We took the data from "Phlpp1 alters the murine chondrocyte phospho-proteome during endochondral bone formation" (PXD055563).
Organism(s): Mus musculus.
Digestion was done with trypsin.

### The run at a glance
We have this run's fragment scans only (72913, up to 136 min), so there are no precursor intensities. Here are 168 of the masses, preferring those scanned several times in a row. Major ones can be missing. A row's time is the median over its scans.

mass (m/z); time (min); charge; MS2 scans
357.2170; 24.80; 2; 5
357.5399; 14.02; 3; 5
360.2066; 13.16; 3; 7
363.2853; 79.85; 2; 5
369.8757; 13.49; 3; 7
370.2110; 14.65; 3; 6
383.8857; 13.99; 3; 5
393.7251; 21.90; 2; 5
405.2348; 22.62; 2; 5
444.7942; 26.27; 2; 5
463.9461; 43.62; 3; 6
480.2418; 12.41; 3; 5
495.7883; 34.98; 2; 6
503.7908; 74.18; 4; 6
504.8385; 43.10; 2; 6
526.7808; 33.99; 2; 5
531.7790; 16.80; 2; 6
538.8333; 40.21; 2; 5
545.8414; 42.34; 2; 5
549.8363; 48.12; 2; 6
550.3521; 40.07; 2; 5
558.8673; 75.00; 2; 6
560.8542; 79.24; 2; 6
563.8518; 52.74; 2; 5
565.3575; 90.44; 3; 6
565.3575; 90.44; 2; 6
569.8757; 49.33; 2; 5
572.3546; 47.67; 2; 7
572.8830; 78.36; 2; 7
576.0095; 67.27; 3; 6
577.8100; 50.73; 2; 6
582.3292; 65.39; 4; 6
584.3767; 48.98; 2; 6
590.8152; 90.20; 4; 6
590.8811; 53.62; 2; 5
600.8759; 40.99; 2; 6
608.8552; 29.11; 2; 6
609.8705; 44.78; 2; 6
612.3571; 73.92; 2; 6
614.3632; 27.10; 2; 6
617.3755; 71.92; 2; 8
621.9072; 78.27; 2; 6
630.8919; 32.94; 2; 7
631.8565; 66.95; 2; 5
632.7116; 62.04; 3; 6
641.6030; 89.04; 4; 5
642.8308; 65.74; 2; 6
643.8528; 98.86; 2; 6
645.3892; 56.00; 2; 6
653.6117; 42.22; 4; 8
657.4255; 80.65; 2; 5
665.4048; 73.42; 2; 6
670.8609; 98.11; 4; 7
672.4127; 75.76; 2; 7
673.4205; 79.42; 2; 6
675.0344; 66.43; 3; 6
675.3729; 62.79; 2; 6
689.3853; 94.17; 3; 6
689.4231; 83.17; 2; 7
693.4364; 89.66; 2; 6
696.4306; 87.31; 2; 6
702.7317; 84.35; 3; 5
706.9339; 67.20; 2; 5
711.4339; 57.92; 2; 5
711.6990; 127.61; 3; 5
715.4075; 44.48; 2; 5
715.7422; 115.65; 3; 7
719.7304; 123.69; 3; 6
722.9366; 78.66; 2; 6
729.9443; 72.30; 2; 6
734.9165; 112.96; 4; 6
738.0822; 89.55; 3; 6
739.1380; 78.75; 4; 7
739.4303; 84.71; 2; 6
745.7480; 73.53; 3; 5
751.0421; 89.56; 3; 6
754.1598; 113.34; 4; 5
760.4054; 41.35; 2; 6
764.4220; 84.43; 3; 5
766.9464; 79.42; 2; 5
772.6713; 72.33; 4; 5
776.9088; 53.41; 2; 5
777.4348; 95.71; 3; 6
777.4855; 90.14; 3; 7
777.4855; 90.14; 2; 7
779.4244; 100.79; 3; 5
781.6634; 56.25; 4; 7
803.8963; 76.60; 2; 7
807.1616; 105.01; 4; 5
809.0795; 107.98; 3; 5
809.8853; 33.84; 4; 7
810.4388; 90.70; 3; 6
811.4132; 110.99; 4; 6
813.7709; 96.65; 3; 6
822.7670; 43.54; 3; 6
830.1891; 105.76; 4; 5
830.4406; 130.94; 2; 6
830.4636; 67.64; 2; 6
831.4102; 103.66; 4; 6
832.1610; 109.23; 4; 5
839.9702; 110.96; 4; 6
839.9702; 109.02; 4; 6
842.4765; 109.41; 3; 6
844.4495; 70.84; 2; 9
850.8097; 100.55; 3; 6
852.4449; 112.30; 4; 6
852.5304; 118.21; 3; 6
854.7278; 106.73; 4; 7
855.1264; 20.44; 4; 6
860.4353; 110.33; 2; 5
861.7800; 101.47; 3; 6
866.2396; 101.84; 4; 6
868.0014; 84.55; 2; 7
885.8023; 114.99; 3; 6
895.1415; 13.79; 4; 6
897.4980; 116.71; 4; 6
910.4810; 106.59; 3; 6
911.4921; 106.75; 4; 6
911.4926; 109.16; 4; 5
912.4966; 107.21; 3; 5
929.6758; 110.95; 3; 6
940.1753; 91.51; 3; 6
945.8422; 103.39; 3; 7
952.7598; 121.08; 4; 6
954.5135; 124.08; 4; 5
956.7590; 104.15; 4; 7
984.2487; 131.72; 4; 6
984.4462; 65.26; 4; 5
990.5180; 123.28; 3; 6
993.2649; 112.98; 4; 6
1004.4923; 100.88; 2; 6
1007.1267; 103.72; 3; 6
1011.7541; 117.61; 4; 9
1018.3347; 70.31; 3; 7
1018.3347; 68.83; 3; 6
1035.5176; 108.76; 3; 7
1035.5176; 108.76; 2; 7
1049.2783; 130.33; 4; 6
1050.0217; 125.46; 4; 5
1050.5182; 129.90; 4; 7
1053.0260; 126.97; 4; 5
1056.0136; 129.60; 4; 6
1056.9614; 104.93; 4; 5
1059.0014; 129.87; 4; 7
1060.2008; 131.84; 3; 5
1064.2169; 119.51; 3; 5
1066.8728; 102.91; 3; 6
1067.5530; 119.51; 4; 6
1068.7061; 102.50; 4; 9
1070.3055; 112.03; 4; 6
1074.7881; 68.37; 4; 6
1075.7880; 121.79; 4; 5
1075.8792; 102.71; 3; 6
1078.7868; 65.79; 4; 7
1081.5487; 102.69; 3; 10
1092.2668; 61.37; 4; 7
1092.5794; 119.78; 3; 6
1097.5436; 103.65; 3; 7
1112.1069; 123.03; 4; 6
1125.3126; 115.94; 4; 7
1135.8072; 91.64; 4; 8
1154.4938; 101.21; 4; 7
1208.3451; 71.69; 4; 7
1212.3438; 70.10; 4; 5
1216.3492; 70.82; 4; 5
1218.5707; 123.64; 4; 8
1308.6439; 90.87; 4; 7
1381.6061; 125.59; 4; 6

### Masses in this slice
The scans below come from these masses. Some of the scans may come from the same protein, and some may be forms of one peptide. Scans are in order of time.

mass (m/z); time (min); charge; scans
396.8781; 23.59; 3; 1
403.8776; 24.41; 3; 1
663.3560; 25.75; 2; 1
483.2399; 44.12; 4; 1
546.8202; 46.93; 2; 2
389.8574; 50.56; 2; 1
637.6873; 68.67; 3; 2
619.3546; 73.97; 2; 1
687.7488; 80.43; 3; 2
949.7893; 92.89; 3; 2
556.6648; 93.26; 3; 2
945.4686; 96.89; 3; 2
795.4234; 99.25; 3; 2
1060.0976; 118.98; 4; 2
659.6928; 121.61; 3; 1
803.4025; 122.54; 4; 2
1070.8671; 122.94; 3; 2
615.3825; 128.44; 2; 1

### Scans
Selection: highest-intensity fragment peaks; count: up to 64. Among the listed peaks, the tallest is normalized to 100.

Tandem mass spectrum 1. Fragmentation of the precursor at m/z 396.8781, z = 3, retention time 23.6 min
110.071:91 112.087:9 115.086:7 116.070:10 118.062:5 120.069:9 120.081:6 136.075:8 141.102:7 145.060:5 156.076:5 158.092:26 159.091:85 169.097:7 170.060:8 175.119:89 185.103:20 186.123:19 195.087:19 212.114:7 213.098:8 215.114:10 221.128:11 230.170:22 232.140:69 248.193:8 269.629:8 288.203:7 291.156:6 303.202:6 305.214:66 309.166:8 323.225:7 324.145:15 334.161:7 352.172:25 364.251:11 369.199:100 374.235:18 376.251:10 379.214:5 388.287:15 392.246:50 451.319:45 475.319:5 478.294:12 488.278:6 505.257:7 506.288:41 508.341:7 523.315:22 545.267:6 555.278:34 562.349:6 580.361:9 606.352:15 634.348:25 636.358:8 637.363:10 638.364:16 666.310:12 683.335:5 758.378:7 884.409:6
Match: [TMTpro]-SNQWHGR
Estimated confidence: high, 99%
Could also be: nothing close
Fragment matches:
110.071 91 imm. H
112.087 9 imm. R-NH3
115.086 7 ?
116.070 10 ?
118.062 5 ?
120.069 9 ?
120.081 6 ?
136.075 8 ?
141.102 7 ?
145.060 5 ?
156.076 5 ?
158.092 26 y1-NH3
159.091 85 imm. W
169.097 7 ?
170.060 8 ?
175.119 89 y1
185.103 20 y3++
186.123 19 ?
195.087 19 int. HG
212.114 7 ?
213.098 8 ?
215.114 10 y2-NH3
221.128 11 ?
230.170 22 ?
232.140 69 y2
248.193 8 ?
269.629 8 y4-NH3++
288.203 7 ?
291.156 6 ?
303.202 6 ?
305.214 66 tag ion
309.166 8 ?
323.225 7 ?
324.145 15 int. WH
334.161 7 ?
352.172 25 y3-NH3
364.251 11 a1
369.199 100 y3
374.235 18 ?
376.251 10 ?
379.214 5 ?
388.287 15 ?
392.246 50 b1
451.319 45 ?
475.319 5 ?
478.294 12 a2
488.278 6 b2-H2O
505.257 7 ?
506.288 41 b2
508.341 7 ?
523.315 22 ?
545.267 6 ?
555.278 34 y4
562.349 6 ?
580.361 9 ?
606.352 15 a3
634.348 25 b3
636.358 8 ?
637.363 10 ?
638.364 16 ?
666.310 12 y5-NH3
683.335 5 y5
758.378 7 ?
884.409 6 ?

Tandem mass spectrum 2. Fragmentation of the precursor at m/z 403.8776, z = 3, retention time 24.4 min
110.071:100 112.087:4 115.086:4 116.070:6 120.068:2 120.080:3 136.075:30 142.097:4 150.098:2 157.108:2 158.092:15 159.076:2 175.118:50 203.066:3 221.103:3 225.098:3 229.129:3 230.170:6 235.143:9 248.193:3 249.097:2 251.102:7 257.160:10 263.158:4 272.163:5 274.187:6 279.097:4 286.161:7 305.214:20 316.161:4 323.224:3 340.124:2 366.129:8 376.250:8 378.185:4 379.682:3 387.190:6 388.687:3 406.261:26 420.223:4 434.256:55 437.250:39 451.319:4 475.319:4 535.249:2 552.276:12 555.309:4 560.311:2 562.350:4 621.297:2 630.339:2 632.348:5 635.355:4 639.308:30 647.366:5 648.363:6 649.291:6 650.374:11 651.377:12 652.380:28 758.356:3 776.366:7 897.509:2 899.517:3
Match: [TMTpro]-EHSDYVR
Estimated confidence: high, 99%
Could also be: nothing close
Fragment matches:
110.071 100 imm. H
112.087 4 imm. R-NH3
115.086 4 ?
116.070 6 ?
120.068 2 ?
120.080 3 ?
136.075 30 imm. Y
142.097 4 ?
150.098 2 ?
157.108 2 y1-H2O
158.092 15 y1-NH3
159.076 2 ?
175.118 50 y1
203.066 3 int. SD
221.103 3 ?
225.098 3 int. HS
229.129 3 ?
230.170 6 ?
235.143 9 ?
248.193 3 ?
249.097 2 ?
251.102 7 int. DY-CO
257.160 10 y2-NH3
263.158 4 ?
272.163 5 ?
274.187 6 y2
279.097 4 int. DY
286.161 7 b2++
305.214 20 tag ion
316.161 4 ?
323.224 3 ?
340.124 2 int. HSD
366.129 8 int. SDY
376.250 8 ?
378.185 4 b4-H2O++
379.682 3 y6-H2O++
387.190 6 b4++
388.687 3 y6++
406.261 26 a1
420.223 4 y3-NH3
434.256 55 b1
437.250 39 y3
451.319 4 ?
475.319 4 ?
535.249 2 y4-NH3
552.276 12 y4
555.309 4 ?
560.311 2 ?
562.350 4 ?
621.297 2 y5-H2O
630.339 2 ?
632.348 5 ?
635.355 4 ?
639.308 30 y5
647.366 5 ?
648.363 6 ?
649.291 6 ?
650.374 11 ?
651.377 12 ?
652.380 28 ?
758.356 3 y6-H2O
776.366 7 y6
897.509 2 ?
899.517 3 ?

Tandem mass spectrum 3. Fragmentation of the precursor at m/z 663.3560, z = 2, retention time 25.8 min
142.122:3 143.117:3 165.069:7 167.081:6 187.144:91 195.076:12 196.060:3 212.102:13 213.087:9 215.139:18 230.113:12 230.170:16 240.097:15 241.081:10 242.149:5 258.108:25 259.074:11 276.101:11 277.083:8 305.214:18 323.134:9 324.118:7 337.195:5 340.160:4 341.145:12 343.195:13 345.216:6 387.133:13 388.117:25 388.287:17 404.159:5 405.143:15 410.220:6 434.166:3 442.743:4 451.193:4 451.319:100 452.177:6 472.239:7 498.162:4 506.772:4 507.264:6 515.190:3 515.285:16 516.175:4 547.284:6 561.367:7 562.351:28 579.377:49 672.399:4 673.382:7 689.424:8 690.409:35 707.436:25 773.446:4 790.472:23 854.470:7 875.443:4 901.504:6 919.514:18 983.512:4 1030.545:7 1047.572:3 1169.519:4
Match: TIQEM[Oxidation]QQK[TMTpro]
Estimated confidence: high, 99%
Could also be: nothing close
Fragment matches:
142.122 3 ?
143.117 3 ?
165.069 7 ?
167.081 6 ?
187.144 91 a2
195.076 12 ?
196.060 3 ?
212.102 13 ?
213.087 9 ?
215.139 18 b2
230.113 12 int. QE-CO
230.170 16 ?
240.097 15 int. QE-H2O
241.081 10 ?
242.149 5 int. IQ
258.108 25 int. QE
259.074 11 int. EM[Oxidation]-H2O
276.101 11 int. M[Oxidation]Q
277.083 8 int. EM[Oxidation]
305.214 18 tag ion
323.134 9 ?
324.118 7 ?
337.195 5 ?
340.160 4 ?
341.145 12 ?
343.195 13 b3
345.216 6 ?
387.133 13 int. QEM[Oxidation]-H2O
388.117 25 ?
388.287 17 ?
404.159 5 int. M[Oxidation]QQ
405.143 15 int. QEM[Oxidation]
410.220 6 ?
434.166 3 ?
442.743 4 ?
451.193 4 ?
451.319 100 y1
452.177 6 ?
472.239 7 b4
498.162 4 ?
506.772 4 ?
507.264 6 ?
515.190 3 ?
515.285 16 ?
516.175 4 ?
547.284 6 y6-H2O++
561.367 7 y2-H2O
562.351 28 y2-NH3
579.377 49 y2
672.399 4 ?
673.382 7 ?
689.424 8 y3-H2O
690.409 35 y3-NH3
707.436 25 y3
773.446 4 ?
790.472 23 y4-CH4SO
854.470 7 y4
875.443 4 ?
901.504 6 ?
919.514 18 y5-CH4SO
983.512 4 y5
1030.545 7 ?
1047.572 3 y6-CH4SO
1169.519 4 ?

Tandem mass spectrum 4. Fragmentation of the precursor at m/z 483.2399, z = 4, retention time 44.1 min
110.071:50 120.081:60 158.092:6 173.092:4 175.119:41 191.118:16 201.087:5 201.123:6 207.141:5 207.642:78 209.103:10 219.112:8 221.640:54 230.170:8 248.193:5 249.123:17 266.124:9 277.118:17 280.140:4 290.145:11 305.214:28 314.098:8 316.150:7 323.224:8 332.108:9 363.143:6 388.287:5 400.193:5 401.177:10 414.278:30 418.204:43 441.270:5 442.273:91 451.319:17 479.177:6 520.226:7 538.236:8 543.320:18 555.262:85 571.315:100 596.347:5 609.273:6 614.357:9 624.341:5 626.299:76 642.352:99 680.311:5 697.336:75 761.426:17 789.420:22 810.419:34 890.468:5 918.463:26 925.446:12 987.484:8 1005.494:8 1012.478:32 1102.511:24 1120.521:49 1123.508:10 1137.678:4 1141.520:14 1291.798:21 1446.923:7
Match: [TMTpro]-HEAFESDLAAHQDR
Estimated confidence: high, 99%
Could also be: nothing close
Fragment matches:
110.071 50 imm. H
120.081 60 imm. F
158.092 6 y1-NH3
173.092 4 int. EA-CO
175.119 41 y1
191.118 16 int. AF-CO
201.087 5 int. EA
201.123 6 ?
207.141 5 ?
207.642 78 ?
209.103 10 int. AH
219.112 8 int. AF
221.640 54 b1++
230.170 8 ?
248.193 5 ?
249.123 17 int. FE-CO
266.124 9 int. HQ
277.118 17 int. FE
280.140 4 int. AAH
290.145 11 y2
305.214 28 tag ion
314.098 8 int. ESD-H2O
316.150 7 int. SDL
323.224 8 ?
332.108 9 int. ESD
363.143 6 ?
388.287 5 ?
400.193 5 y3-H2O
401.177 10 y3-NH3
414.278 30 a1
418.204 43 y3
441.270 5 ?
442.273 91 b1
451.319 17 ?
479.177 6 int. FESD
520.226 7 ?
538.236 8 y4-NH3
543.320 18 a2
555.262 85 y4
571.315 100 b2
596.347 5 ?
609.273 6 y5-NH3
614.357 9 a3
624.341 5 b3-H2O
626.299 76 y5
642.352 99 b3
680.311 5 y12++
697.336 75 y6
761.426 17 a4
789.420 22 b4
810.419 34 y7
890.468 5 a5
918.463 26 b5
925.446 12 y8
987.484 8 b6-H2O
1005.494 8 b6
1012.478 32 y9
1102.511 24 b7-H2O
1120.521 49 b7
1123.508 10 y10-H2O
1137.678 4 ?
1141.520 14 y10
1291.798 21 ?
1446.923 7 ?

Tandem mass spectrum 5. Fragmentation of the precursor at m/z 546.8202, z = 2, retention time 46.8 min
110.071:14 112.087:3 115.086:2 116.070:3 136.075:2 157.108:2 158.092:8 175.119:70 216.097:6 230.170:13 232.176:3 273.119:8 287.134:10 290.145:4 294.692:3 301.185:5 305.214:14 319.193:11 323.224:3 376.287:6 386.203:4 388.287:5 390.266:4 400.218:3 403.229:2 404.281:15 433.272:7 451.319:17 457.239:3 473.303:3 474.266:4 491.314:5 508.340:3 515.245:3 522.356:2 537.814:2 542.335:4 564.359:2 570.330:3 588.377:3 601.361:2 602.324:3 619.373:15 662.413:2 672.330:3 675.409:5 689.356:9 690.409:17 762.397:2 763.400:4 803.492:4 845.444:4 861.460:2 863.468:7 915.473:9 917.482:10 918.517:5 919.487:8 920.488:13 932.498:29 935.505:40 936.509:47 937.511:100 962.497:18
Match: [TMTpro]-VSQALDR
Estimated confidence: high, 99%
Could also be: nothing close
Fragment matches:
110.071 14 ?
112.087 3 imm. R-NH3
115.086 2 ?
116.070 3 ?
136.075 2 ?
157.108 2 y1-H2O
158.092 8 y1-NH3
175.119 70 y1
216.097 6 ?
230.170 13 ?
232.176 3 ?
273.119 8 y2-NH3
287.134 10 int. SQA
290.145 4 y2
294.692 3 ?
301.185 5 ?
305.214 14 tag ion
319.193 11 ?
323.224 3 ?
376.287 6 a1
386.203 4 y3-NH3
388.287 5 ?
390.266 4 ?
400.218 3 int. SQAL
403.229 2 y3
404.281 15 b1
433.272 7 ?
451.319 17 ?
457.239 3 y4-NH3
473.303 3 b2-H2O
474.266 4 y4
491.314 5 b2
508.340 3 ?
515.245 3 ?
522.356 2 ?
537.814 2 precursor-H2O++
542.335 4 ?
564.359 2 ?
570.330 3 ?
588.377 3 ?
601.361 2 b3-H2O
602.324 3 y5
619.373 15 b3
662.413 2 a4
672.330 3 y6-NH3
675.409 5 ?
689.356 9 y6
690.409 17 b4
762.397 2 ?
763.400 4 ?
803.492 4 b5
845.444 4 ?
861.460 2 ?
863.468 7 ?
915.473 9 ?
917.482 10 ?
918.517 5 b6
919.487 8 ?
920.488 13 ?
932.498 29 ?
935.505 40 ?
936.509 47 ?
937.511 100 ?
962.497 18 ?

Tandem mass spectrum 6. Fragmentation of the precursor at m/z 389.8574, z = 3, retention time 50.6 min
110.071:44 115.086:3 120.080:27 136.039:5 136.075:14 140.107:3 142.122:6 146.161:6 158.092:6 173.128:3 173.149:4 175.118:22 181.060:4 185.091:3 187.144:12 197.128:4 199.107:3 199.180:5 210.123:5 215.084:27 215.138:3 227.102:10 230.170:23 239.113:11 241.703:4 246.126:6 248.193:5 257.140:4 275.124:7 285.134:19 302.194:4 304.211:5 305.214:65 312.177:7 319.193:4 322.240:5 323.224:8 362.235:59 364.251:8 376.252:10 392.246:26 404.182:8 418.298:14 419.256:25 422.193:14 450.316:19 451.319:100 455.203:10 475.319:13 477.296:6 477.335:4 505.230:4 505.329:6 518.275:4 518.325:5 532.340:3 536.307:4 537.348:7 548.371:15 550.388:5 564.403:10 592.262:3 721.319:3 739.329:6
Match: unassigned

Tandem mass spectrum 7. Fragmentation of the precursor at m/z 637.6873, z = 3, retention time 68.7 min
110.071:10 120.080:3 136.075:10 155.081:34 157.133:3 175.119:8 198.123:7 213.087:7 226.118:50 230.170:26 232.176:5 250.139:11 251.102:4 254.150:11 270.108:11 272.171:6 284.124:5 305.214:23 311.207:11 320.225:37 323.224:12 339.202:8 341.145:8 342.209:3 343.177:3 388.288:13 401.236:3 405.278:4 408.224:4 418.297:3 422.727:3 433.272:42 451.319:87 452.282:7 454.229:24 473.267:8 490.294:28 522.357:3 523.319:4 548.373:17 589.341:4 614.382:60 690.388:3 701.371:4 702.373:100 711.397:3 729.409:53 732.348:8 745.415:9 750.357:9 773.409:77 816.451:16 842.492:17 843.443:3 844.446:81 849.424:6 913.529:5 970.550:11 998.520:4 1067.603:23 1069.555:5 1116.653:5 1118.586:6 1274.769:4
Match: [TMTpro]-QGPDAAPGALDYK[TMTpro]
Estimated confidence: high, 99%
Could also be: nothing close
Fragment matches:
110.071 10 ?
120.080 3 ?
136.075 10 imm. Y
155.081 34 int. GP
157.133 3 ?
175.119 8 ?
198.123 7 ?
213.087 7 int. PD
226.118 50 int. APG
230.170 26 ?
232.176 5 ?
250.139 11 ?
251.102 4 ?
254.150 11 ?
270.108 11 int. GPD
272.171 6 ?
284.124 5 int. PDA
305.214 23 tag ion
311.207 11 ?
320.225 37 ?
323.224 12 ?
339.202 8 int. PGAL
341.145 8 int. GPDA
342.209 3 ?
343.177 3 ?
388.288 13 ?
401.236 3 ?
405.278 4 a1
408.224 4 ?
418.297 3 ?
422.727 3 ?
433.272 42 b1
451.319 87 y1
452.282 7 ?
454.229 24 int. PGALD
473.267 8 b2-NH3
490.294 28 b2
522.357 3 ?
523.319 4 ?
548.373 17 ?
589.341 4 ?
614.382 60 y2
690.388 3 ?
701.371 4 ?
702.373 100 b4
711.397 3 y3-H2O
729.409 53 y3
732.348 8 ?
745.415 9 a5
750.357 9 ?
773.409 77 b5
816.451 16 a6
842.492 17 y4
843.443 3 ?
844.446 81 b6
849.424 6 ?
913.529 5 y5
970.550 11 y6
998.520 4 b8
1067.603 23 y7
1069.555 5 b9
1116.653 5 ?
1118.586 6 ?
1274.769 4 ?

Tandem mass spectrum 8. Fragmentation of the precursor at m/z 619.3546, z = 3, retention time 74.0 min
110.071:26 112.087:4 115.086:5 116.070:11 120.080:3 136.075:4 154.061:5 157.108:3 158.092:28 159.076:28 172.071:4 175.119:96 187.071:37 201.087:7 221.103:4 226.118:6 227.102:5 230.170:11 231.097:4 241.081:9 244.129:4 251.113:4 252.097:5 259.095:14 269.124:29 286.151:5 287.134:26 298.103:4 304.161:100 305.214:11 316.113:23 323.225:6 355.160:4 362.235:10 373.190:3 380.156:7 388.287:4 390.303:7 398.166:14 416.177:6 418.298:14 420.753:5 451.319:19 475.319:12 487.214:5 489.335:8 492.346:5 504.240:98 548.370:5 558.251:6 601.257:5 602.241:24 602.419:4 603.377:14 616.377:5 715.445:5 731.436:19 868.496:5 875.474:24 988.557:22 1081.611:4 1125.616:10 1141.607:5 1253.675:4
Match: [TMTpro]-GLQQHLC[Carbamidomethyl]VVQLTR
Estimated confidence: high, 99%
Could also be: nothing close
Fragment matches:
110.071 26 imm. H
112.087 4 imm. R-NH3
115.086 5 ?
116.070 11 ?
120.080 3 ?
136.075 4 ?
154.061 5 ?
157.108 3 y1-H2O
158.092 28 y1-NH3
159.076 28 ?
172.071 4 ?
175.119 96 y1
187.071 37 ?
201.087 7 ?
221.103 4 ?
226.118 6 ?
227.102 5 ?
230.170 11 ?
231.097 4 ?
241.081 9 ?
244.129 4 ?
251.113 4 ?
252.097 5 ?
259.095 14 ?
269.124 29 ?
286.151 5 ?
287.134 26 ?
298.103 4 ?
304.161 100 ?
305.214 11 tag ion
316.113 23 ?
323.225 6 ?
355.160 4 ?
362.235 10 b1
373.190 3 int. LC[Carbamidomethyl]V
380.156 7 ?
388.287 4 ?
390.303 7 ?
398.166 14 ?
416.177 6 ?
418.298 14 ?
420.753 5 ?
451.319 19 ?
475.319 12 b2
487.214 5 ?
489.335 8 ?
492.346 5 ?
504.240 98 ?
548.370 5 ?
558.251 6 ?
601.257 5 ?
602.241 24 ?
602.419 4 ?
603.377 14 b3
616.377 5 y5
715.445 5 y6
731.436 19 b4
868.496 5 b5
875.474 24 y7
988.557 22 y8
1081.611 4 ?
1125.616 10 y9
1141.607 5 b7
1253.675 4 y10

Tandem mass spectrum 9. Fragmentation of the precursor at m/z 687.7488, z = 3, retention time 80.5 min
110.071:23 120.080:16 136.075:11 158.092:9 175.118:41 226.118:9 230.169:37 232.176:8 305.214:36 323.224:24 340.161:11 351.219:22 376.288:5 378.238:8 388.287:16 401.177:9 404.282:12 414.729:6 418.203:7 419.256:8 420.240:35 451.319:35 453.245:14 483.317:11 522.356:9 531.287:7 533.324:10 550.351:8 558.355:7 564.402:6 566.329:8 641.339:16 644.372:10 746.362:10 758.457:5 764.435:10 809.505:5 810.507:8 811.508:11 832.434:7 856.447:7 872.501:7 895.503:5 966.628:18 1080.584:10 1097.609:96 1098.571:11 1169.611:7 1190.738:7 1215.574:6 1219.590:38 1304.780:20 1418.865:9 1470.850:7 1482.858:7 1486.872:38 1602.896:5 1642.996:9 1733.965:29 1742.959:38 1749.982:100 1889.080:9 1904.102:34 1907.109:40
Match: [TMTpro]-DLK[TMTpro]PQNLLINER
Estimated confidence: fairly high, 90%
Could also be: nothing close
Fragment matches:
110.071 23 ?
120.080 16 ?
136.075 11 ?
158.092 9 y1-NH3
175.118 41 y1
226.118 9 ?
230.169 37 ?
232.176 8 ?
305.214 36 tag ion
323.224 24 ?
340.161 11 ?
351.219 22 ?
376.288 5 ?
378.238 8 ?
388.287 16 ?
401.177 9 y3-NH3
404.282 12 ?
414.729 6 ?
418.203 7 y3
419.256 8 ?
420.240 35 b1
451.319 35 ?
453.245 14 ?
483.317 11 b3++
522.356 9 ?
531.287 7 y4
533.324 10 b2
550.351 8 ?
558.355 7 ?
564.402 6 ?
566.329 8 ?
641.339 16 ?
644.372 10 y5
746.362 10 ?
758.457 5 ?
764.435 10 ?
809.505 5 ?
810.507 8 ?
811.508 11 ?
832.434 7 ?
856.447 7 ?
872.501 7 ?
895.503 5 ?
966.628 18 ?
1080.584 10 ?
1097.609 96 ?
1098.571 11 ?
1169.611 7 ?
1190.738 7 b5
1215.574 6 ?
1219.590 38 ?
1304.780 20 b6
1418.865 9 ?
1470.850 7 ?
1482.858 7 ?
1486.872 38 ?
1602.896 5 ?
1642.996 9 ?
1733.965 29 ?
1742.959 38 ?
1749.982 100 ?
1889.080 9 ?
1904.102 34 ?
1907.109 40 ?

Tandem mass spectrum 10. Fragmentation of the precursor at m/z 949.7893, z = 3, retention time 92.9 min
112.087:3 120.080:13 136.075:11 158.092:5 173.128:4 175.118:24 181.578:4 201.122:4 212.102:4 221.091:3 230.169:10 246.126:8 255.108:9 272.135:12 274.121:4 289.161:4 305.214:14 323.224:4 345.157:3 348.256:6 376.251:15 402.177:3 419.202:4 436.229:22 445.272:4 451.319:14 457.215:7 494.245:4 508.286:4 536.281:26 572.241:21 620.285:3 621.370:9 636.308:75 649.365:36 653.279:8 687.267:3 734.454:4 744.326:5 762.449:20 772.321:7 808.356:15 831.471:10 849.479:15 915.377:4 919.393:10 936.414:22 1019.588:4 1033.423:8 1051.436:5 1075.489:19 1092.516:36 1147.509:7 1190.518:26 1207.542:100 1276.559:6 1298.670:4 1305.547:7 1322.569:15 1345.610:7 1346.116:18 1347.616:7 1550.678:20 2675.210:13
Match: [TMTpro]-AC[Carbamidomethyl]LISLGYDVEN[Deamidated]DRQGDAEFNR
Estimated confidence: high, 99%
Could also be: nothing close
Fragment matches:
112.087 3 imm. R-NH3
120.080 13 imm. F
136.075 11 imm. Y
158.092 5 y1-NH3
173.128 4 int. IS-CO
175.118 24 y1
181.578 4 ?
201.122 4 int. IS
212.102 4 ?
221.091 3 int. GY
230.169 10 ?
246.126 8 int. C[Carbamidomethyl]L-CO
255.108 9 ?
272.135 12 y2-NH3
274.121 4 int. C[Carbamidomethyl]L
289.161 4 y2
305.214 14 tag ion
323.224 4 ?
345.157 3 ?
348.256 6 a1
376.251 15 b1
402.177 3 ?
419.202 4 y3-NH3
436.229 22 y3
445.272 4 ?
451.319 14 ?
457.215 7 int. DRQG
494.245 4 ?
508.286 4 a2
536.281 26 b2
572.241 21 ?
620.285 3 ?
621.370 9 a3
636.308 75 y5
649.365 36 b3
653.279 8 y11-NH3++
687.267 3 ?
734.454 4 a4
744.326 5 ?
762.449 20 b4
772.321 7 ?
808.356 15 y7
831.471 10 b5-H2O
849.479 15 b5
915.377 4 ?
919.393 10 y8-NH3
936.414 22 y8
1019.588 4 b7
1033.423 8 ?
1051.436 5 ?
1075.489 19 y9-NH3
1092.516 36 y9
1147.509 7 ?
1190.518 26 y10-NH3
1207.542 100 y10
1276.559 6 ?
1298.670 4 ?
1305.547 7 y11-NH3
1322.569 15 y11
1345.610 7 ?
1346.116 18 ?
1347.616 7 ?
1550.678 20 y13
2675.210 13 ?

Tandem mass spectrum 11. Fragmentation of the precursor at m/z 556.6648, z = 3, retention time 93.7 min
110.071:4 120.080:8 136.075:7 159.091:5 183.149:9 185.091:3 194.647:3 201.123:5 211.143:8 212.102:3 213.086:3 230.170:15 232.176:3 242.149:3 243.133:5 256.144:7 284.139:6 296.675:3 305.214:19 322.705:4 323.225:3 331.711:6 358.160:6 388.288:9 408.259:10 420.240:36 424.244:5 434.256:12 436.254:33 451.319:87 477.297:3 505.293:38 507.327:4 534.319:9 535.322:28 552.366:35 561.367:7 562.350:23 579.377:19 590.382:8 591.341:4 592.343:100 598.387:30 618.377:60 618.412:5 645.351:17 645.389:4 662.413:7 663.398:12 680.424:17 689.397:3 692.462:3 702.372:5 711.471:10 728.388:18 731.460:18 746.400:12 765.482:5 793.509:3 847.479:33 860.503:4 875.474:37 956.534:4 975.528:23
Match: [TMTpro]-MVGPWIQTK[TMTpro]
Estimated confidence: high, 99%
Could also be: nothing close
Fragment matches:
110.071 4 ?
120.080 8 ?
136.075 7 ?
159.091 5 imm. W
183.149 9 ?
185.091 3 ?
194.647 3 ?
201.123 5 ?
211.143 8 ?
212.102 3 ?
213.086 3 ?
230.170 15 ?
232.176 3 ?
242.149 3 int. IQ
243.133 5 ?
256.144 7 int. PW-CO
284.139 6 int. PW
296.675 3 ?
305.214 19 tag ion
322.705 4 ?
323.225 3 ?
331.711 6 y3-H2O++
358.160 6 ?
388.288 9 ?
408.259 10 a1
420.240 36 ?
424.244 5 ?
434.256 12 ?
436.254 33 b1
451.319 87 y1
477.297 3 ?
505.293 38 ?
507.327 4 a2
534.319 9 ?
535.322 28 b2
552.366 35 y2
561.367 7 ?
562.350 23 ?
579.377 19 ?
590.382 8 ?
591.341 4 ?
592.343 100 b3
598.387 30 ?
618.377 60 ?
618.412 5 ?
645.351 17 ?
645.389 4 ?
662.413 7 y3-H2O
663.398 12 y3-NH3
680.424 17 y3
689.397 3 b4
692.462 3 ?
702.372 5 ?
711.471 10 ?
728.388 18 ?
731.460 18 ?
746.400 12 ?
765.482 5 ?
793.509 3 y4
847.479 33 a5
860.503 4 ?
875.474 37 b5
956.534 4 ?
975.528 23 ?

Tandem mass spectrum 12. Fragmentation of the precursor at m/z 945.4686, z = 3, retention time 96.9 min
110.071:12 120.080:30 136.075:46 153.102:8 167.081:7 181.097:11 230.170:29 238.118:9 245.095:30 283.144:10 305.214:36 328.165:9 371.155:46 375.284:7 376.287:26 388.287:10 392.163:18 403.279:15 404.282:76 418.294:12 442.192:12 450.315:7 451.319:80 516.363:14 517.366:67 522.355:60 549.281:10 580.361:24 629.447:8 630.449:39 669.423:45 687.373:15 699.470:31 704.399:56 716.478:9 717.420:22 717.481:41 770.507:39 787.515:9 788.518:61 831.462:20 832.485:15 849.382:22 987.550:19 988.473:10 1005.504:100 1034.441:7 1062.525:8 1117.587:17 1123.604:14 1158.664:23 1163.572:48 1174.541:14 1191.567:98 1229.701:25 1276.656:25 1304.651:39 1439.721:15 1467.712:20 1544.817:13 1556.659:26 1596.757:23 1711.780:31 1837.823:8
Match: [TMTpro]-RQDWDGELYEN[Deamidated]GSFYFAK[TMTpro]
Estimated confidence: fairly high, 90%
Could also be: nothing close
Fragment matches:
110.071 12 ?
120.080 30 imm. F
136.075 46 imm. Y
153.102 8 ?
167.081 7 ?
181.097 11 ?
230.170 29 ?
238.118 9 ?
245.095 30 ?
283.144 10 ?
305.214 36 tag ion
328.165 9 ?
371.155 46 ?
375.284 7 ?
376.287 26 ?
388.287 10 ?
392.163 18 ?
403.279 15 ?
404.282 76 ?
418.294 12 ?
442.192 12 ?
450.315 7 ?
451.319 80 y1
516.363 14 ?
517.366 67 ?
522.355 60 y2
549.281 10 ?
580.361 24 ?
629.447 8 ?
630.449 39 ?
669.423 45 y3
687.373 15 b3-NH3
699.470 31 ?
704.399 56 b3
716.478 9 ?
717.420 22 ?
717.481 41 ?
770.507 39 ?
787.515 9 ?
788.518 61 ?
831.462 20 ?
832.485 15 y4
849.382 22 ?
987.550 19 ?
988.473 10 b5-NH3
1005.504 100 b5
1034.441 7 ?
1062.525 8 b6
1117.587 17 ?
1123.604 14 y7
1158.664 23 ?
1163.572 48 a7
1174.541 14 b7-NH3
1191.567 98 b7
1229.701 25 ?
1276.656 25 a8
1304.651 39 b8
1439.721 15 a9
1467.712 20 b9
1544.817 13 ?
1556.659 26 ?
1596.757 23 b10
1711.780 31 b11
1837.823 8 b13-H2O

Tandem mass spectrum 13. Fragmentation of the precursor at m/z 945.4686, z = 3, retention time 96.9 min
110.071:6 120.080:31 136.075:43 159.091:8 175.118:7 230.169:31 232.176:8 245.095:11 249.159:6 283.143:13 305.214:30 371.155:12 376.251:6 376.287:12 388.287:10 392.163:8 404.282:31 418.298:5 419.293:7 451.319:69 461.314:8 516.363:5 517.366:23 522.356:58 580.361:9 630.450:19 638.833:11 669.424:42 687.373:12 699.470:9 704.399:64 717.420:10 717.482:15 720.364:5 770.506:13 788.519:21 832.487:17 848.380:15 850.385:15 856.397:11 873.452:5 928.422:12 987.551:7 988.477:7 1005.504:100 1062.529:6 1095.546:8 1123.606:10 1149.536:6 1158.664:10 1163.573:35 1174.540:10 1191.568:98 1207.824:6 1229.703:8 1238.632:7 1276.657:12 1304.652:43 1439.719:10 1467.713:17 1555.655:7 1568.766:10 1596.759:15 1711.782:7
Same precursor as scan 12 and at about the same time. Shared peaks include that scan's b9, b10, b11, y1, y2, y3, y4 and y7.
Match: [TMTpro]-RQDWDGELYEN[Deamidated]GSFYFAK[TMTpro]
Estimated confidence: high, 99%
Could also be: nothing close
Fragment matches:
110.071 6 ?
120.080 31 imm. F
136.075 43 imm. Y
159.091 8 imm. W
175.118 7 ?
230.169 31 ?
232.176 8 ?
245.095 11 ?
249.159 6 ?
283.143 13 ?
305.214 30 tag ion
371.155 12 ?
376.251 6 ?
376.287 12 ?
388.287 10 ?
392.163 8 ?
404.282 31 ?
418.298 5 ?
419.293 7 ?
451.319 69 y1
461.314 8 b1
516.363 5 ?
517.366 23 ?
522.356 58 y2
580.361 9 ?
630.450 19 ?
638.833 11 ?
669.424 42 y3
687.373 12 b3-NH3
699.470 9 ?
704.399 64 b3
717.420 10 ?
717.482 15 ?
720.364 5 ?
770.506 13 ?
788.519 21 ?
832.487 17 y4
848.380 15 ?
850.385 15 ?
856.397 11 b11++
873.452 5 b4-NH3
928.422 12 b13++
987.551 7 ?
988.477 7 b5-NH3
1005.504 100 b5
1062.529 6 b6
1095.546 8 ?
1123.606 10 y7
1149.536 6 ?
1158.664 10 ?
1163.573 35 a7
1174.540 10 b7-NH3
1191.568 98 b7
1207.824 6 ?
1229.703 8 ?
1238.632 7 y8
1276.657 12 a8
1304.652 43 b8
1439.719 10 a9
1467.713 17 b9
1555.655 7 ?
1568.766 10 a10
1596.759 15 b10
1711.782 7 b11

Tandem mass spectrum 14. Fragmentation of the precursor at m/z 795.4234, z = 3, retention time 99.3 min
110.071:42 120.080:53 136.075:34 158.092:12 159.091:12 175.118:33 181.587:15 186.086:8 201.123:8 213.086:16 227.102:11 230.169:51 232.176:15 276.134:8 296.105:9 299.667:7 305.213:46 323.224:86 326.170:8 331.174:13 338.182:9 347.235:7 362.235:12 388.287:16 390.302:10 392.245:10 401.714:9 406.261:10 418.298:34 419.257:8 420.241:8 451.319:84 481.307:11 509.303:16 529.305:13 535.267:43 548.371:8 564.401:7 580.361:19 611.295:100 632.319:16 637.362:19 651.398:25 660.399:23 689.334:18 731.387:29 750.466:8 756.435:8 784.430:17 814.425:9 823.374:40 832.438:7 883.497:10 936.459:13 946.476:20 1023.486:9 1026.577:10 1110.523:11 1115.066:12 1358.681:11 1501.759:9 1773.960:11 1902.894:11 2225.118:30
Match: [TMTpro]-DDPVTNLNNAFEVAEK[TMTpro]
Estimated confidence: high, 99%
Could also be: nothing close
Fragment matches:
110.071 42 ?
120.080 53 imm. F
136.075 34 ?
158.092 12 ?
159.091 12 ?
175.118 33 ?
181.587 15 ?
186.086 8 ?
201.123 8 ?
213.086 16 ?
227.102 11 ?
230.169 51 ?
232.176 15 ?
276.134 8 ?
296.105 9 ?
299.667 7 ?
305.213 46 tag ion
323.224 86 ?
326.170 8 ?
331.174 13 ?
338.182 9 ?
347.235 7 ?
362.235 12 ?
388.287 16 ?
390.302 10 ?
392.245 10 a1
401.714 9 ?
406.261 10 ?
418.298 34 ?
419.257 8 ?
420.241 8 b1
451.319 84 y1
481.307 11 ?
509.303 16 ?
529.305 13 ?
535.267 43 b2
548.371 8 ?
564.401 7 ?
580.361 19 y2
611.295 100 ?
632.319 16 b3
637.362 19 ?
651.398 25 y3
660.399 23 ?
689.334 18 ?
731.387 29 b4
750.466 8 y4
756.435 8 ?
784.430 17 ?
814.425 9 b5-H2O
823.374 40 ?
832.438 7 b5
883.497 10 ?
936.459 13 ?
946.476 20 b6
1023.486 9 ?
1026.577 10 y6
1110.523 11 ?
1115.066 12 ?
1358.681 11 b10
1501.759 9 ?
1773.960 11 ?
1902.894 11 ?
2225.118 30 ?

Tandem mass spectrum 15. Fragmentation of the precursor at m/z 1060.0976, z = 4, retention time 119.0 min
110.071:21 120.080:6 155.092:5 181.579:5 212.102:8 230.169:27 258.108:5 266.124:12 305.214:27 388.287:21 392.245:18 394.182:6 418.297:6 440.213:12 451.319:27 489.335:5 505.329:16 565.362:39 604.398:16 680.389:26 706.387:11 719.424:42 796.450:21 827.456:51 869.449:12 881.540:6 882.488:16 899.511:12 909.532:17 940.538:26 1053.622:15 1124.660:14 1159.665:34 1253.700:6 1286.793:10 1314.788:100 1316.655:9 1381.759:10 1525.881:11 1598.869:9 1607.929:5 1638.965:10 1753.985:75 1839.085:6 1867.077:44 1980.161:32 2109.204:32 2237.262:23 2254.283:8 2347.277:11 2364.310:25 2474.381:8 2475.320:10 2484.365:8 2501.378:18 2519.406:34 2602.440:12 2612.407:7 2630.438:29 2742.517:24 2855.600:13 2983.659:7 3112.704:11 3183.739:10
Match: [TMTpro]-SIVDYK[TMTpro]PNLDLLEQQHQLIQEALIFDNK[TMTpro]
Estimated confidence: high, 99%
Could also be: nothing close
Fragment matches:
110.071 21 imm. H
120.080 6 imm. F
155.092 5 ?
181.579 5 ?
212.102 8 int. PN
230.169 27 ?
258.108 5 int. EQ
266.124 12 int. QH
305.214 27 tag ion
388.287 21 ?
392.245 18 b1
394.182 6 int. QQH
418.297 6 ?
440.213 12 int. PNLD
451.319 27 y1
489.335 5 ?
505.329 16 b2
565.362 39 y2
604.398 16 b3
680.389 26 y3
706.387 11 ?
719.424 42 b4
796.450 21 ?
827.456 51 y4
869.449 12 ?
881.540 6 ?
882.488 16 b5
899.511 12 ?
909.532 17 ?
940.538 26 y5
1053.622 15 y6
1124.660 14 y7
1159.665 34 ?
1253.700 6 y8
1286.793 10 a6
1314.788 100 b6
1316.655 9 ?
1381.759 10 y9
1525.881 11 b8
1598.869 9 ?
1607.929 5 y11
1638.965 10 b9
1753.985 75 b10
1839.085 6 a11
1867.077 44 b11
1980.161 32 b12
2109.204 32 b13
2237.262 23 b14
2254.283 8 ?
2347.277 11 ?
2364.310 25 ?
2474.381 8 ?
2475.320 10 ?
2484.365 8 y18
2501.378 18 ?
2519.406 34 ?
2602.440 12 a17
2612.407 7 b17-H2O
2630.438 29 b17
2742.517 24 ?
2855.600 13 ?
2983.659 7 ?
3112.704 11 ?
3183.739 10 ?

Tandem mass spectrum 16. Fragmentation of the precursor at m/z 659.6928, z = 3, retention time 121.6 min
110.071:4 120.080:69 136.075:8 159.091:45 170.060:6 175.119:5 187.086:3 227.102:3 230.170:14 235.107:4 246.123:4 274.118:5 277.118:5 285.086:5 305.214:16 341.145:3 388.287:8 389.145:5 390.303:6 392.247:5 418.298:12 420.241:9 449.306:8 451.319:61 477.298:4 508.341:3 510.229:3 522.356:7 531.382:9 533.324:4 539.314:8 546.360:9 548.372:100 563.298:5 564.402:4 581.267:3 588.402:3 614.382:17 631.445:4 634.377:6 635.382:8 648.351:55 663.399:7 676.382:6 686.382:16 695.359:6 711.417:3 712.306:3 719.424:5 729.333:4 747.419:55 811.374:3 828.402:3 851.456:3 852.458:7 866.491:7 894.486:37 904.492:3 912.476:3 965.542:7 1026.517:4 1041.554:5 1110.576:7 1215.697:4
Match: [TMTpro]-DLDVFFSWDPK[TMTpro]
Estimated confidence: high, 99%
Could also be: nothing close
Fragment matches:
110.071 4 ?
120.080 69 imm. F
136.075 8 ?
159.091 45 imm. W
170.060 6 ?
175.119 5 ?
187.086 3 ?
227.102 3 ?
230.170 14 ?
235.107 4 int. FS
246.123 4 int. SW-CO
274.118 5 int. SW
277.118 5 ?
285.086 5 ?
305.214 16 tag ion
341.145 3 ?
388.287 8 ?
389.145 5 int. SWD
390.303 6 ?
392.247 5 a1
418.298 12 ?
420.241 9 b1
449.306 8 ?
451.319 61 y1
477.298 4 ?
508.341 3 ?
510.229 3 ?
522.356 7 ?
531.382 9 ?
533.324 4 b2
539.314 8 ?
546.360 9 ?
548.372 100 y2
563.298 5 ?
564.402 4 ?
581.267 3 ?
588.402 3 ?
614.382 17 ?
631.445 4 ?
634.377 6 ?
635.382 8 ?
648.351 55 b3
663.399 7 y3
676.382 6 ?
686.382 16 ?
695.359 6 ?
711.417 3 ?
712.306 3 ?
719.424 5 a4
729.333 4 ?
747.419 55 b4
811.374 3 ?
828.402 3 ?
851.456 3 ?
852.458 7 ?
866.491 7 a5
894.486 37 b5
904.492 3 ?
912.476 3 ?
965.542 7 ?
1026.517 4 ?
1041.554 5 b6
1110.576 7 b7-H2O
1215.697 4 ?

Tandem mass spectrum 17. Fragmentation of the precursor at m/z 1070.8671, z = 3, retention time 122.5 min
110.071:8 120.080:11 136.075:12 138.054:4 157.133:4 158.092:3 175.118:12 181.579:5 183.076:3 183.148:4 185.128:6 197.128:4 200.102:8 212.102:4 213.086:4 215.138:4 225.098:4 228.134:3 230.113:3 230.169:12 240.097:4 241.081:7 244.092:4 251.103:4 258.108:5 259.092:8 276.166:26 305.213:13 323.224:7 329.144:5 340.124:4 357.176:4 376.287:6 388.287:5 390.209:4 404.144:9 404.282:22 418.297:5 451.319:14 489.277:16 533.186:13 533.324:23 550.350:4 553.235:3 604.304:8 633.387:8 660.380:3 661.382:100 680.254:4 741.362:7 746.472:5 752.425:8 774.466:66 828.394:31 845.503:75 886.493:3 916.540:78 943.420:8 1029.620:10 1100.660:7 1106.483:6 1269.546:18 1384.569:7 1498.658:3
Match: [TMTpro]-VEQIAAIAQELNELDYYDSHN[Deamidated]VNTR
Estimated confidence: high, 98%
Could also be: nothing close
Fragment matches:
110.071 8 imm. H
120.080 11 ?
136.075 12 imm. Y
138.054 4 ?
157.133 4 int. IA-CO
158.092 3 y1-NH3
175.118 12 y1
181.579 5 ?
183.076 3 ?
183.148 4 ?
185.128 6 int. IA
197.128 4 ?
200.102 8 int. AQ
212.102 4 ?
213.086 4 ?
215.138 4 ?
225.098 4 int. SH
228.134 3 int. LN
230.113 3 int. EQ-CO
230.169 12 ?
240.097 4 int. EQ-H2O
241.081 7 ?
244.092 4 int. NE
251.103 4 ?
258.108 5 int. EQ
259.092 8 ?
276.166 26 y2
305.213 13 tag ion
323.224 7 ?
329.144 5 int. AQE
340.124 4 int. DSH
357.176 4 int. ELN
376.287 6 a1
388.287 5 ?
390.209 4 y3
404.144 9 ?
404.282 22 b1
418.297 5 ?
451.319 14 ?
489.277 16 y4
533.186 13 ?
533.324 23 b2
550.350 4 ?
553.235 3 ?
604.304 8 y5
633.387 8 a3
660.380 3 ?
661.382 100 b3
680.254 4 ?
741.362 7 y6
746.472 5 a4
752.425 8 ?
774.466 66 b4
828.394 31 y7
845.503 75 b5
886.493 3 ?
916.540 78 b6
943.420 8 y8
1029.620 10 b7
1100.660 7 b8
1106.483 6 y9
1269.546 18 y10
1384.569 7 y11
1498.658 3 ?

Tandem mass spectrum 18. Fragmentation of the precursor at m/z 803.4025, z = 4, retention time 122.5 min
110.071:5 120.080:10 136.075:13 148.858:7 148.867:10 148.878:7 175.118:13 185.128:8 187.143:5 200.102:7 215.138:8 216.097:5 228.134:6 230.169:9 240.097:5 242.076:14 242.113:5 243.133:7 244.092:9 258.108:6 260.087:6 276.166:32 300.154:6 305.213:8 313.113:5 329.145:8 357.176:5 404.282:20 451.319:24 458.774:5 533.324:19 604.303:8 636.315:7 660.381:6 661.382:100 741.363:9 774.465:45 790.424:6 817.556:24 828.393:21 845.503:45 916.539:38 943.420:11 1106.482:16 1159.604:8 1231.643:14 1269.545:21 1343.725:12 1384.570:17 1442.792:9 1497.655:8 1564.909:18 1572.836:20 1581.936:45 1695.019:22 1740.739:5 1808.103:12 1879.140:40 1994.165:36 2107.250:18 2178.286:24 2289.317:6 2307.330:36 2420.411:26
The same neutral mass as scan 17, in a different charge state and at about the same time. Recurring here: that scan's y2, y5, y6, y7, y8, y9, y10 and y11.
Match: [TMTpro]-VEQIAAIAQELNELDYYDSHN[Deamidated]VNTR
Estimated confidence: low, 50%
Could also be: [TMTpro]-VEQIAAIAQELNELDYYDSHNVN[Deamidated]TR - low, 45%
The site of the modification is ambiguous.
Fragment matches, taking the likeliest candidate:
110.071 5 imm. H
120.080 10 ?
136.075 13 imm. Y
148.858 7 ?
148.867 10 ?
148.878 7 ?
175.118 13 y1
185.128 8 int. IA
187.143 5 ?
200.102 7 int. AQ
215.138 8 int. EL-CO
216.097 5 int. NT
228.134 6 int. LN
230.169 9 ?
240.097 5 int. EQ-H2O
242.076 14 ?
242.113 5 ?
243.133 7 int. EL
244.092 9 int. NE
258.108 6 int. EQ
260.087 6 ?
276.166 32 y2
300.154 6 ?
305.213 8 tag ion
313.113 5 ?
329.145 8 int. AQE
357.176 5 int. ELN
404.282 20 b1
451.319 24 ?
458.774 5 ?
533.324 19 b2
604.303 8 y5
636.315 7 ?
660.381 6 ?
661.382 100 b3
741.363 9 y6
774.465 45 b4
790.424 6 ?
817.556 24 ?
828.393 21 y7
845.503 45 b5
916.539 38 b6
943.420 11 y8
1106.482 16 y9
1159.604 8 ?
1231.643 14 ?
1269.545 21 y10
1343.725 12 ?
1384.570 17 y11
1442.792 9 ?
1497.655 8 y12
1564.909 18 ?
1572.836 20 ?
1581.936 45 ?
1695.019 22 ?
1740.739 5 y14
1808.103 12 ?
1879.140 40 ?
1994.165 36 ?
2107.250 18 ?
2178.286 24 ?
2289.317 6 ?
2307.330 36 ?
2420.411 26 ?

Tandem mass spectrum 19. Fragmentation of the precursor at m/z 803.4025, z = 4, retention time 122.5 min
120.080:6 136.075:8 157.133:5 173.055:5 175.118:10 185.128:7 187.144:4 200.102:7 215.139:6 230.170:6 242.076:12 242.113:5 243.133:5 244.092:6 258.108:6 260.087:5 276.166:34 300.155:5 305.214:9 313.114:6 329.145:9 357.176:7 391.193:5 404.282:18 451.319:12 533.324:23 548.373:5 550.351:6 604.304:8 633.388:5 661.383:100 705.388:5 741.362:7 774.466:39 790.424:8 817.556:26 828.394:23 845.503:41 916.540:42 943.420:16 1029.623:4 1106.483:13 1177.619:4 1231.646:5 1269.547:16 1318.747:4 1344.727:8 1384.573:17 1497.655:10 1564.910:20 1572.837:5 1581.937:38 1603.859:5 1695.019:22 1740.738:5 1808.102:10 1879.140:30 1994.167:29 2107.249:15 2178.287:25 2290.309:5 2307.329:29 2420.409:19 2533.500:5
Same neutral mass as scan 17, at another charge and at about the same time. A modification may sit on another residue here, which would move the fragments between the two sites. Recurring here: that scan's y2, y5, y6, y7, y8, y9, y10 and y11.
Match: [TMTpro]-VEQIAAIAQELNELDYYDSHNVN[Deamidated]TR
Estimated confidence: fairly high, 95%
Could also be: [TMTpro]-VEQIAAIAQELNELDYYDSHN[Deamidated]VNTR - very low, 5%
The site of the modification is ambiguous.
Fragment matches, taking the likeliest candidate:
120.080 6 ?
136.075 8 imm. Y
157.133 5 int. IA-CO
173.055 5 ?
175.118 10 y1
185.128 7 int. IA
187.144 4 ?
200.102 7 int. AQ
215.139 6 int. EL-CO
230.170 6 ?
242.076 12 ?
242.113 5 ?
243.133 5 int. EL
244.092 6 int. NE
258.108 6 int. EQ
260.087 5 ?
276.166 34 y2
300.155 5 ?
305.214 9 tag ion
313.114 6 ?
329.145 9 int. AQE
357.176 7 int. ELN
391.193 5 y3
404.282 18 b1
451.319 12 ?
533.324 23 b2
548.373 5 ?
550.351 6 ?
604.304 8 y5
633.388 5 a3
661.383 100 b3
705.388 5 ?
741.362 7 y6
774.466 39 b4
790.424 8 ?
817.556 26 ?
828.394 23 y7
845.503 41 b5
916.540 42 b6
943.420 16 y8
1029.623 4 b7
1106.483 13 y9
1177.619 4 ?
1231.646 5 ?
1269.547 16 y10
1318.747 4 ?
1344.727 8 ?
1384.573 17 y11
1497.655 10 y12
1564.910 20 ?
1572.837 5 ?
1581.937 38 ?
1603.859 5 ?
1695.019 22 ?
1740.738 5 y14
1808.102 10 ?
1879.140 30 ?
1994.167 29 ?
2107.249 15 ?
2178.287 25 ?
2290.309 5 ?
2307.329 29 ?
2420.409 19 ?
2533.500 5 ?

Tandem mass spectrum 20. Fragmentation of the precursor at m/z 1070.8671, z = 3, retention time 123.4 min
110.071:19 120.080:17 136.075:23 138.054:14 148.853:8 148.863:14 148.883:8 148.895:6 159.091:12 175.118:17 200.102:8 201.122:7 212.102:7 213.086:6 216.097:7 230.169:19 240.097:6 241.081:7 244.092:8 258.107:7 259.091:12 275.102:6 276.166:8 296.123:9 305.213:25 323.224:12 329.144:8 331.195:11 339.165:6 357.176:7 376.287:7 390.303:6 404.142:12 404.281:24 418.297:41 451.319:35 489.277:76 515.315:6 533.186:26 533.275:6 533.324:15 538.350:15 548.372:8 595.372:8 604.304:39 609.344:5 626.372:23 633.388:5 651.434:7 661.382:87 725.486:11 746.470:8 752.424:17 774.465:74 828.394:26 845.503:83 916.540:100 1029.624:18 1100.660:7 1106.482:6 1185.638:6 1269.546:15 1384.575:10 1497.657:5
Same precursor as scan 17. The peaks in common include that scan's y1, y2, y4, y5, y7, y9, y10 and y11.
Match: [TMTpro]-VEQIAAIAQELNELDYYDSHN[Deamidated]VNTR
Estimated confidence: high, 98%
Could also be: nothing close
Fragment matches:
110.071 19 imm. H
120.080 17 ?
136.075 23 imm. Y
138.054 14 ?
148.853 8 ?
148.863 14 ?
148.883 8 ?
148.895 6 ?
159.091 12 ?
175.118 17 y1
200.102 8 int. AQ
201.122 7 ?
212.102 7 ?
213.086 6 ?
216.097 7 int. NT
230.169 19 ?
240.097 6 int. EQ-H2O
241.081 7 ?
244.092 8 int. NE
258.107 7 int. EQ
259.091 12 ?
275.102 6 ?
276.166 8 y2
296.123 9 ?
305.213 25 tag ion
323.224 12 ?
329.144 8 int. AQE
331.195 11 ?
339.165 6 int. ELN-H2O
357.176 7 int. ELN
376.287 7 a1
390.303 6 ?
404.142 12 ?
404.281 24 b1
418.297 41 ?
451.319 35 ?
489.277 76 y4
515.315 6 b2-H2O
533.186 26 ?
533.275 6 ?
533.324 15 b2
538.350 15 ?
548.372 8 ?
595.372 8 ?
604.304 39 y5
609.344 5 ?
626.372 23 ?
633.388 5 a3
651.434 7 ?
661.382 87 b3
725.486 11 ?
746.470 8 a4
752.424 17 ?
774.465 74 b4
828.394 26 y7
845.503 83 b5
916.540 100 b6
1029.624 18 b7
1100.660 7 b8
1106.482 6 y9
1185.638 6 ?
1269.546 15 y10
1384.575 10 y11
1497.657 5 y12

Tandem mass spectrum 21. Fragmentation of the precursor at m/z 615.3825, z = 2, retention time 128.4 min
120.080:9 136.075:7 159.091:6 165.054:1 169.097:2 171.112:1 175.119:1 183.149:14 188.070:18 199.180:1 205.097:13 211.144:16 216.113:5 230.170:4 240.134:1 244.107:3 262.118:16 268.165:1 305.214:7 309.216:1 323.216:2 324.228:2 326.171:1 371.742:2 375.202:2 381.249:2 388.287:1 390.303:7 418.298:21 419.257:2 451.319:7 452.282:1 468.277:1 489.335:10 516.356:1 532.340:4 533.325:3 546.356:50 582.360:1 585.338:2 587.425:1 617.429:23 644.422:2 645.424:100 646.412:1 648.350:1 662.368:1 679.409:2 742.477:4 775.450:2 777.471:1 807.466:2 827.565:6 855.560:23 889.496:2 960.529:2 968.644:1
Match: [TMTpro]-LAGVPLIGW
Estimated confidence: high, 99%
Could also be: nothing close
Fragment matches:
120.080 9 ?
136.075 7 ?
159.091 6 imm. W
165.054 1 ?
169.097 2 ?
171.112 1 int. IG
175.119 1 ?
183.149 14 int. PL-CO
188.070 18 ?
199.180 1 ?
205.097 13 y1
211.144 16 int. PL
216.113 5 ?
230.170 4 ?
240.134 1 ?
244.107 3 y2-H2O
262.118 16 y2
268.165 1 ?
305.214 7 tag ion
309.216 1 ?
323.216 2 ?
324.228 2 int. PLI
326.171 1 ?
371.742 2 ?
375.202 2 y3
381.249 2 int. PLIG
388.287 1 ?
390.303 7 a1
418.298 21 b1
419.257 2 ?
451.319 7 ?
452.282 1 ?
468.277 1 ?
489.335 10 b2
516.356 1 ?
532.340 4 ?
533.325 3 ?
546.356 50 b3
582.360 1 ?
585.338 2 y5
587.425 1 ?
617.429 23 a4
644.422 2 ?
645.424 100 b4
646.412 1 ?
648.350 1 ?
662.368 1 ?
679.409 2 ?
742.477 4 b5
775.450 2 ?
777.471 1 ?
807.466 2 ?
827.565 6 a6
855.560 23 b6
889.496 2 ?
960.529 2 ?
968.644 1 b7

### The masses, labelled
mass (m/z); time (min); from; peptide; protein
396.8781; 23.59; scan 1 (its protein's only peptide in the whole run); [TMTpro]-SNQWHGR; Ramac (rests on one peptide)
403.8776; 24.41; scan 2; [TMTpro]-EHSDYVR; Utp15
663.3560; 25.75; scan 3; TIQEM[Oxidation]QQK[TMTpro]; Actn4
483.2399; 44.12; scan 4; [TMTpro]-HEAFESDLAAHQDR; Actn4 (or a close relative)
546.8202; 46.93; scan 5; [TMTpro]-VSQALDR; Utp15
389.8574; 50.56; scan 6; unlabelled; -
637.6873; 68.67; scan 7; [TMTpro]-QGPDAAPGALDYK[TMTpro]; Actn4
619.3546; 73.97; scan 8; [TMTpro]-GLQQHLC[Carbamidomethyl]VVQLTR; Naa25
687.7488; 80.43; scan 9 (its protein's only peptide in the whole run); [TMTpro]-DLK[TMTpro]PQNLLINER; Cdk17 (or a close relative) (rests on one peptide)
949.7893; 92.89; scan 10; [TMTpro]-AC[Carbamidomethyl]LISLGYDVEN[Deamidated]DRQGDAEFNR; Actn4
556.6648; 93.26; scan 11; [TMTpro]-MVGPWIQTK[TMTpro]; Actn4
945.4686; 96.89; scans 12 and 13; [TMTpro]-RQDWDGELYEN[Deamidated]GSFYFAK[TMTpro]; Cmas
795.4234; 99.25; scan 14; [TMTpro]-DDPVTNLNNAFEVAEK[TMTpro]; Actn4
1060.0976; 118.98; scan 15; [TMTpro]-SIVDYK[TMTpro]PNLDLLEQQHQLIQEALIFDNK[TMTpro]; a variant or close relative of Actn4
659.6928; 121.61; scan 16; [TMTpro]-DLDVFFSWDPK[TMTpro]; Naa25
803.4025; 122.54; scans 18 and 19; [TMTpro]-VEQIAAIAQELNELDYYDSHNVN[Deamidated]TR (site uncertain); Actn4
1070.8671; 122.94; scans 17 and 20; [TMTpro]-VEQIAAIAQELNELDYYDSHN[Deamidated]VNTR; Actn4
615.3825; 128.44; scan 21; [TMTpro]-LAGVPLIGW; Cmas

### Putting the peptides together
- Scans 2 and 5: 2 peptides of U3 small nucleolar RNA-associated protein 15 homolog (Utp15, Q8C7V3). These scans cover residues 162-168 and 373-379 of its 528 residues.
- Scans 3, 4, 7, 10, 11, 14, 15, 17, 18, 19 and 20: 8 peptides of Alpha-actinin-4 (Actn4, P57780) or of its close relatives.
- Scans 8 and 16: 2 peptides of N-alpha-acetyltransferase 25, NatB auxiliary subunit (Naa25, Q8BWZ3). These scans cover residues 410-422 and 657-667 of its 972 residues.
- Scans 12, 13 and 21: 2 peptides of N-acylneuraminate cytidylyltransferase (Cmas, Q99KK2). These scans cover residues 64-72 and 202-219 of its 432 residues.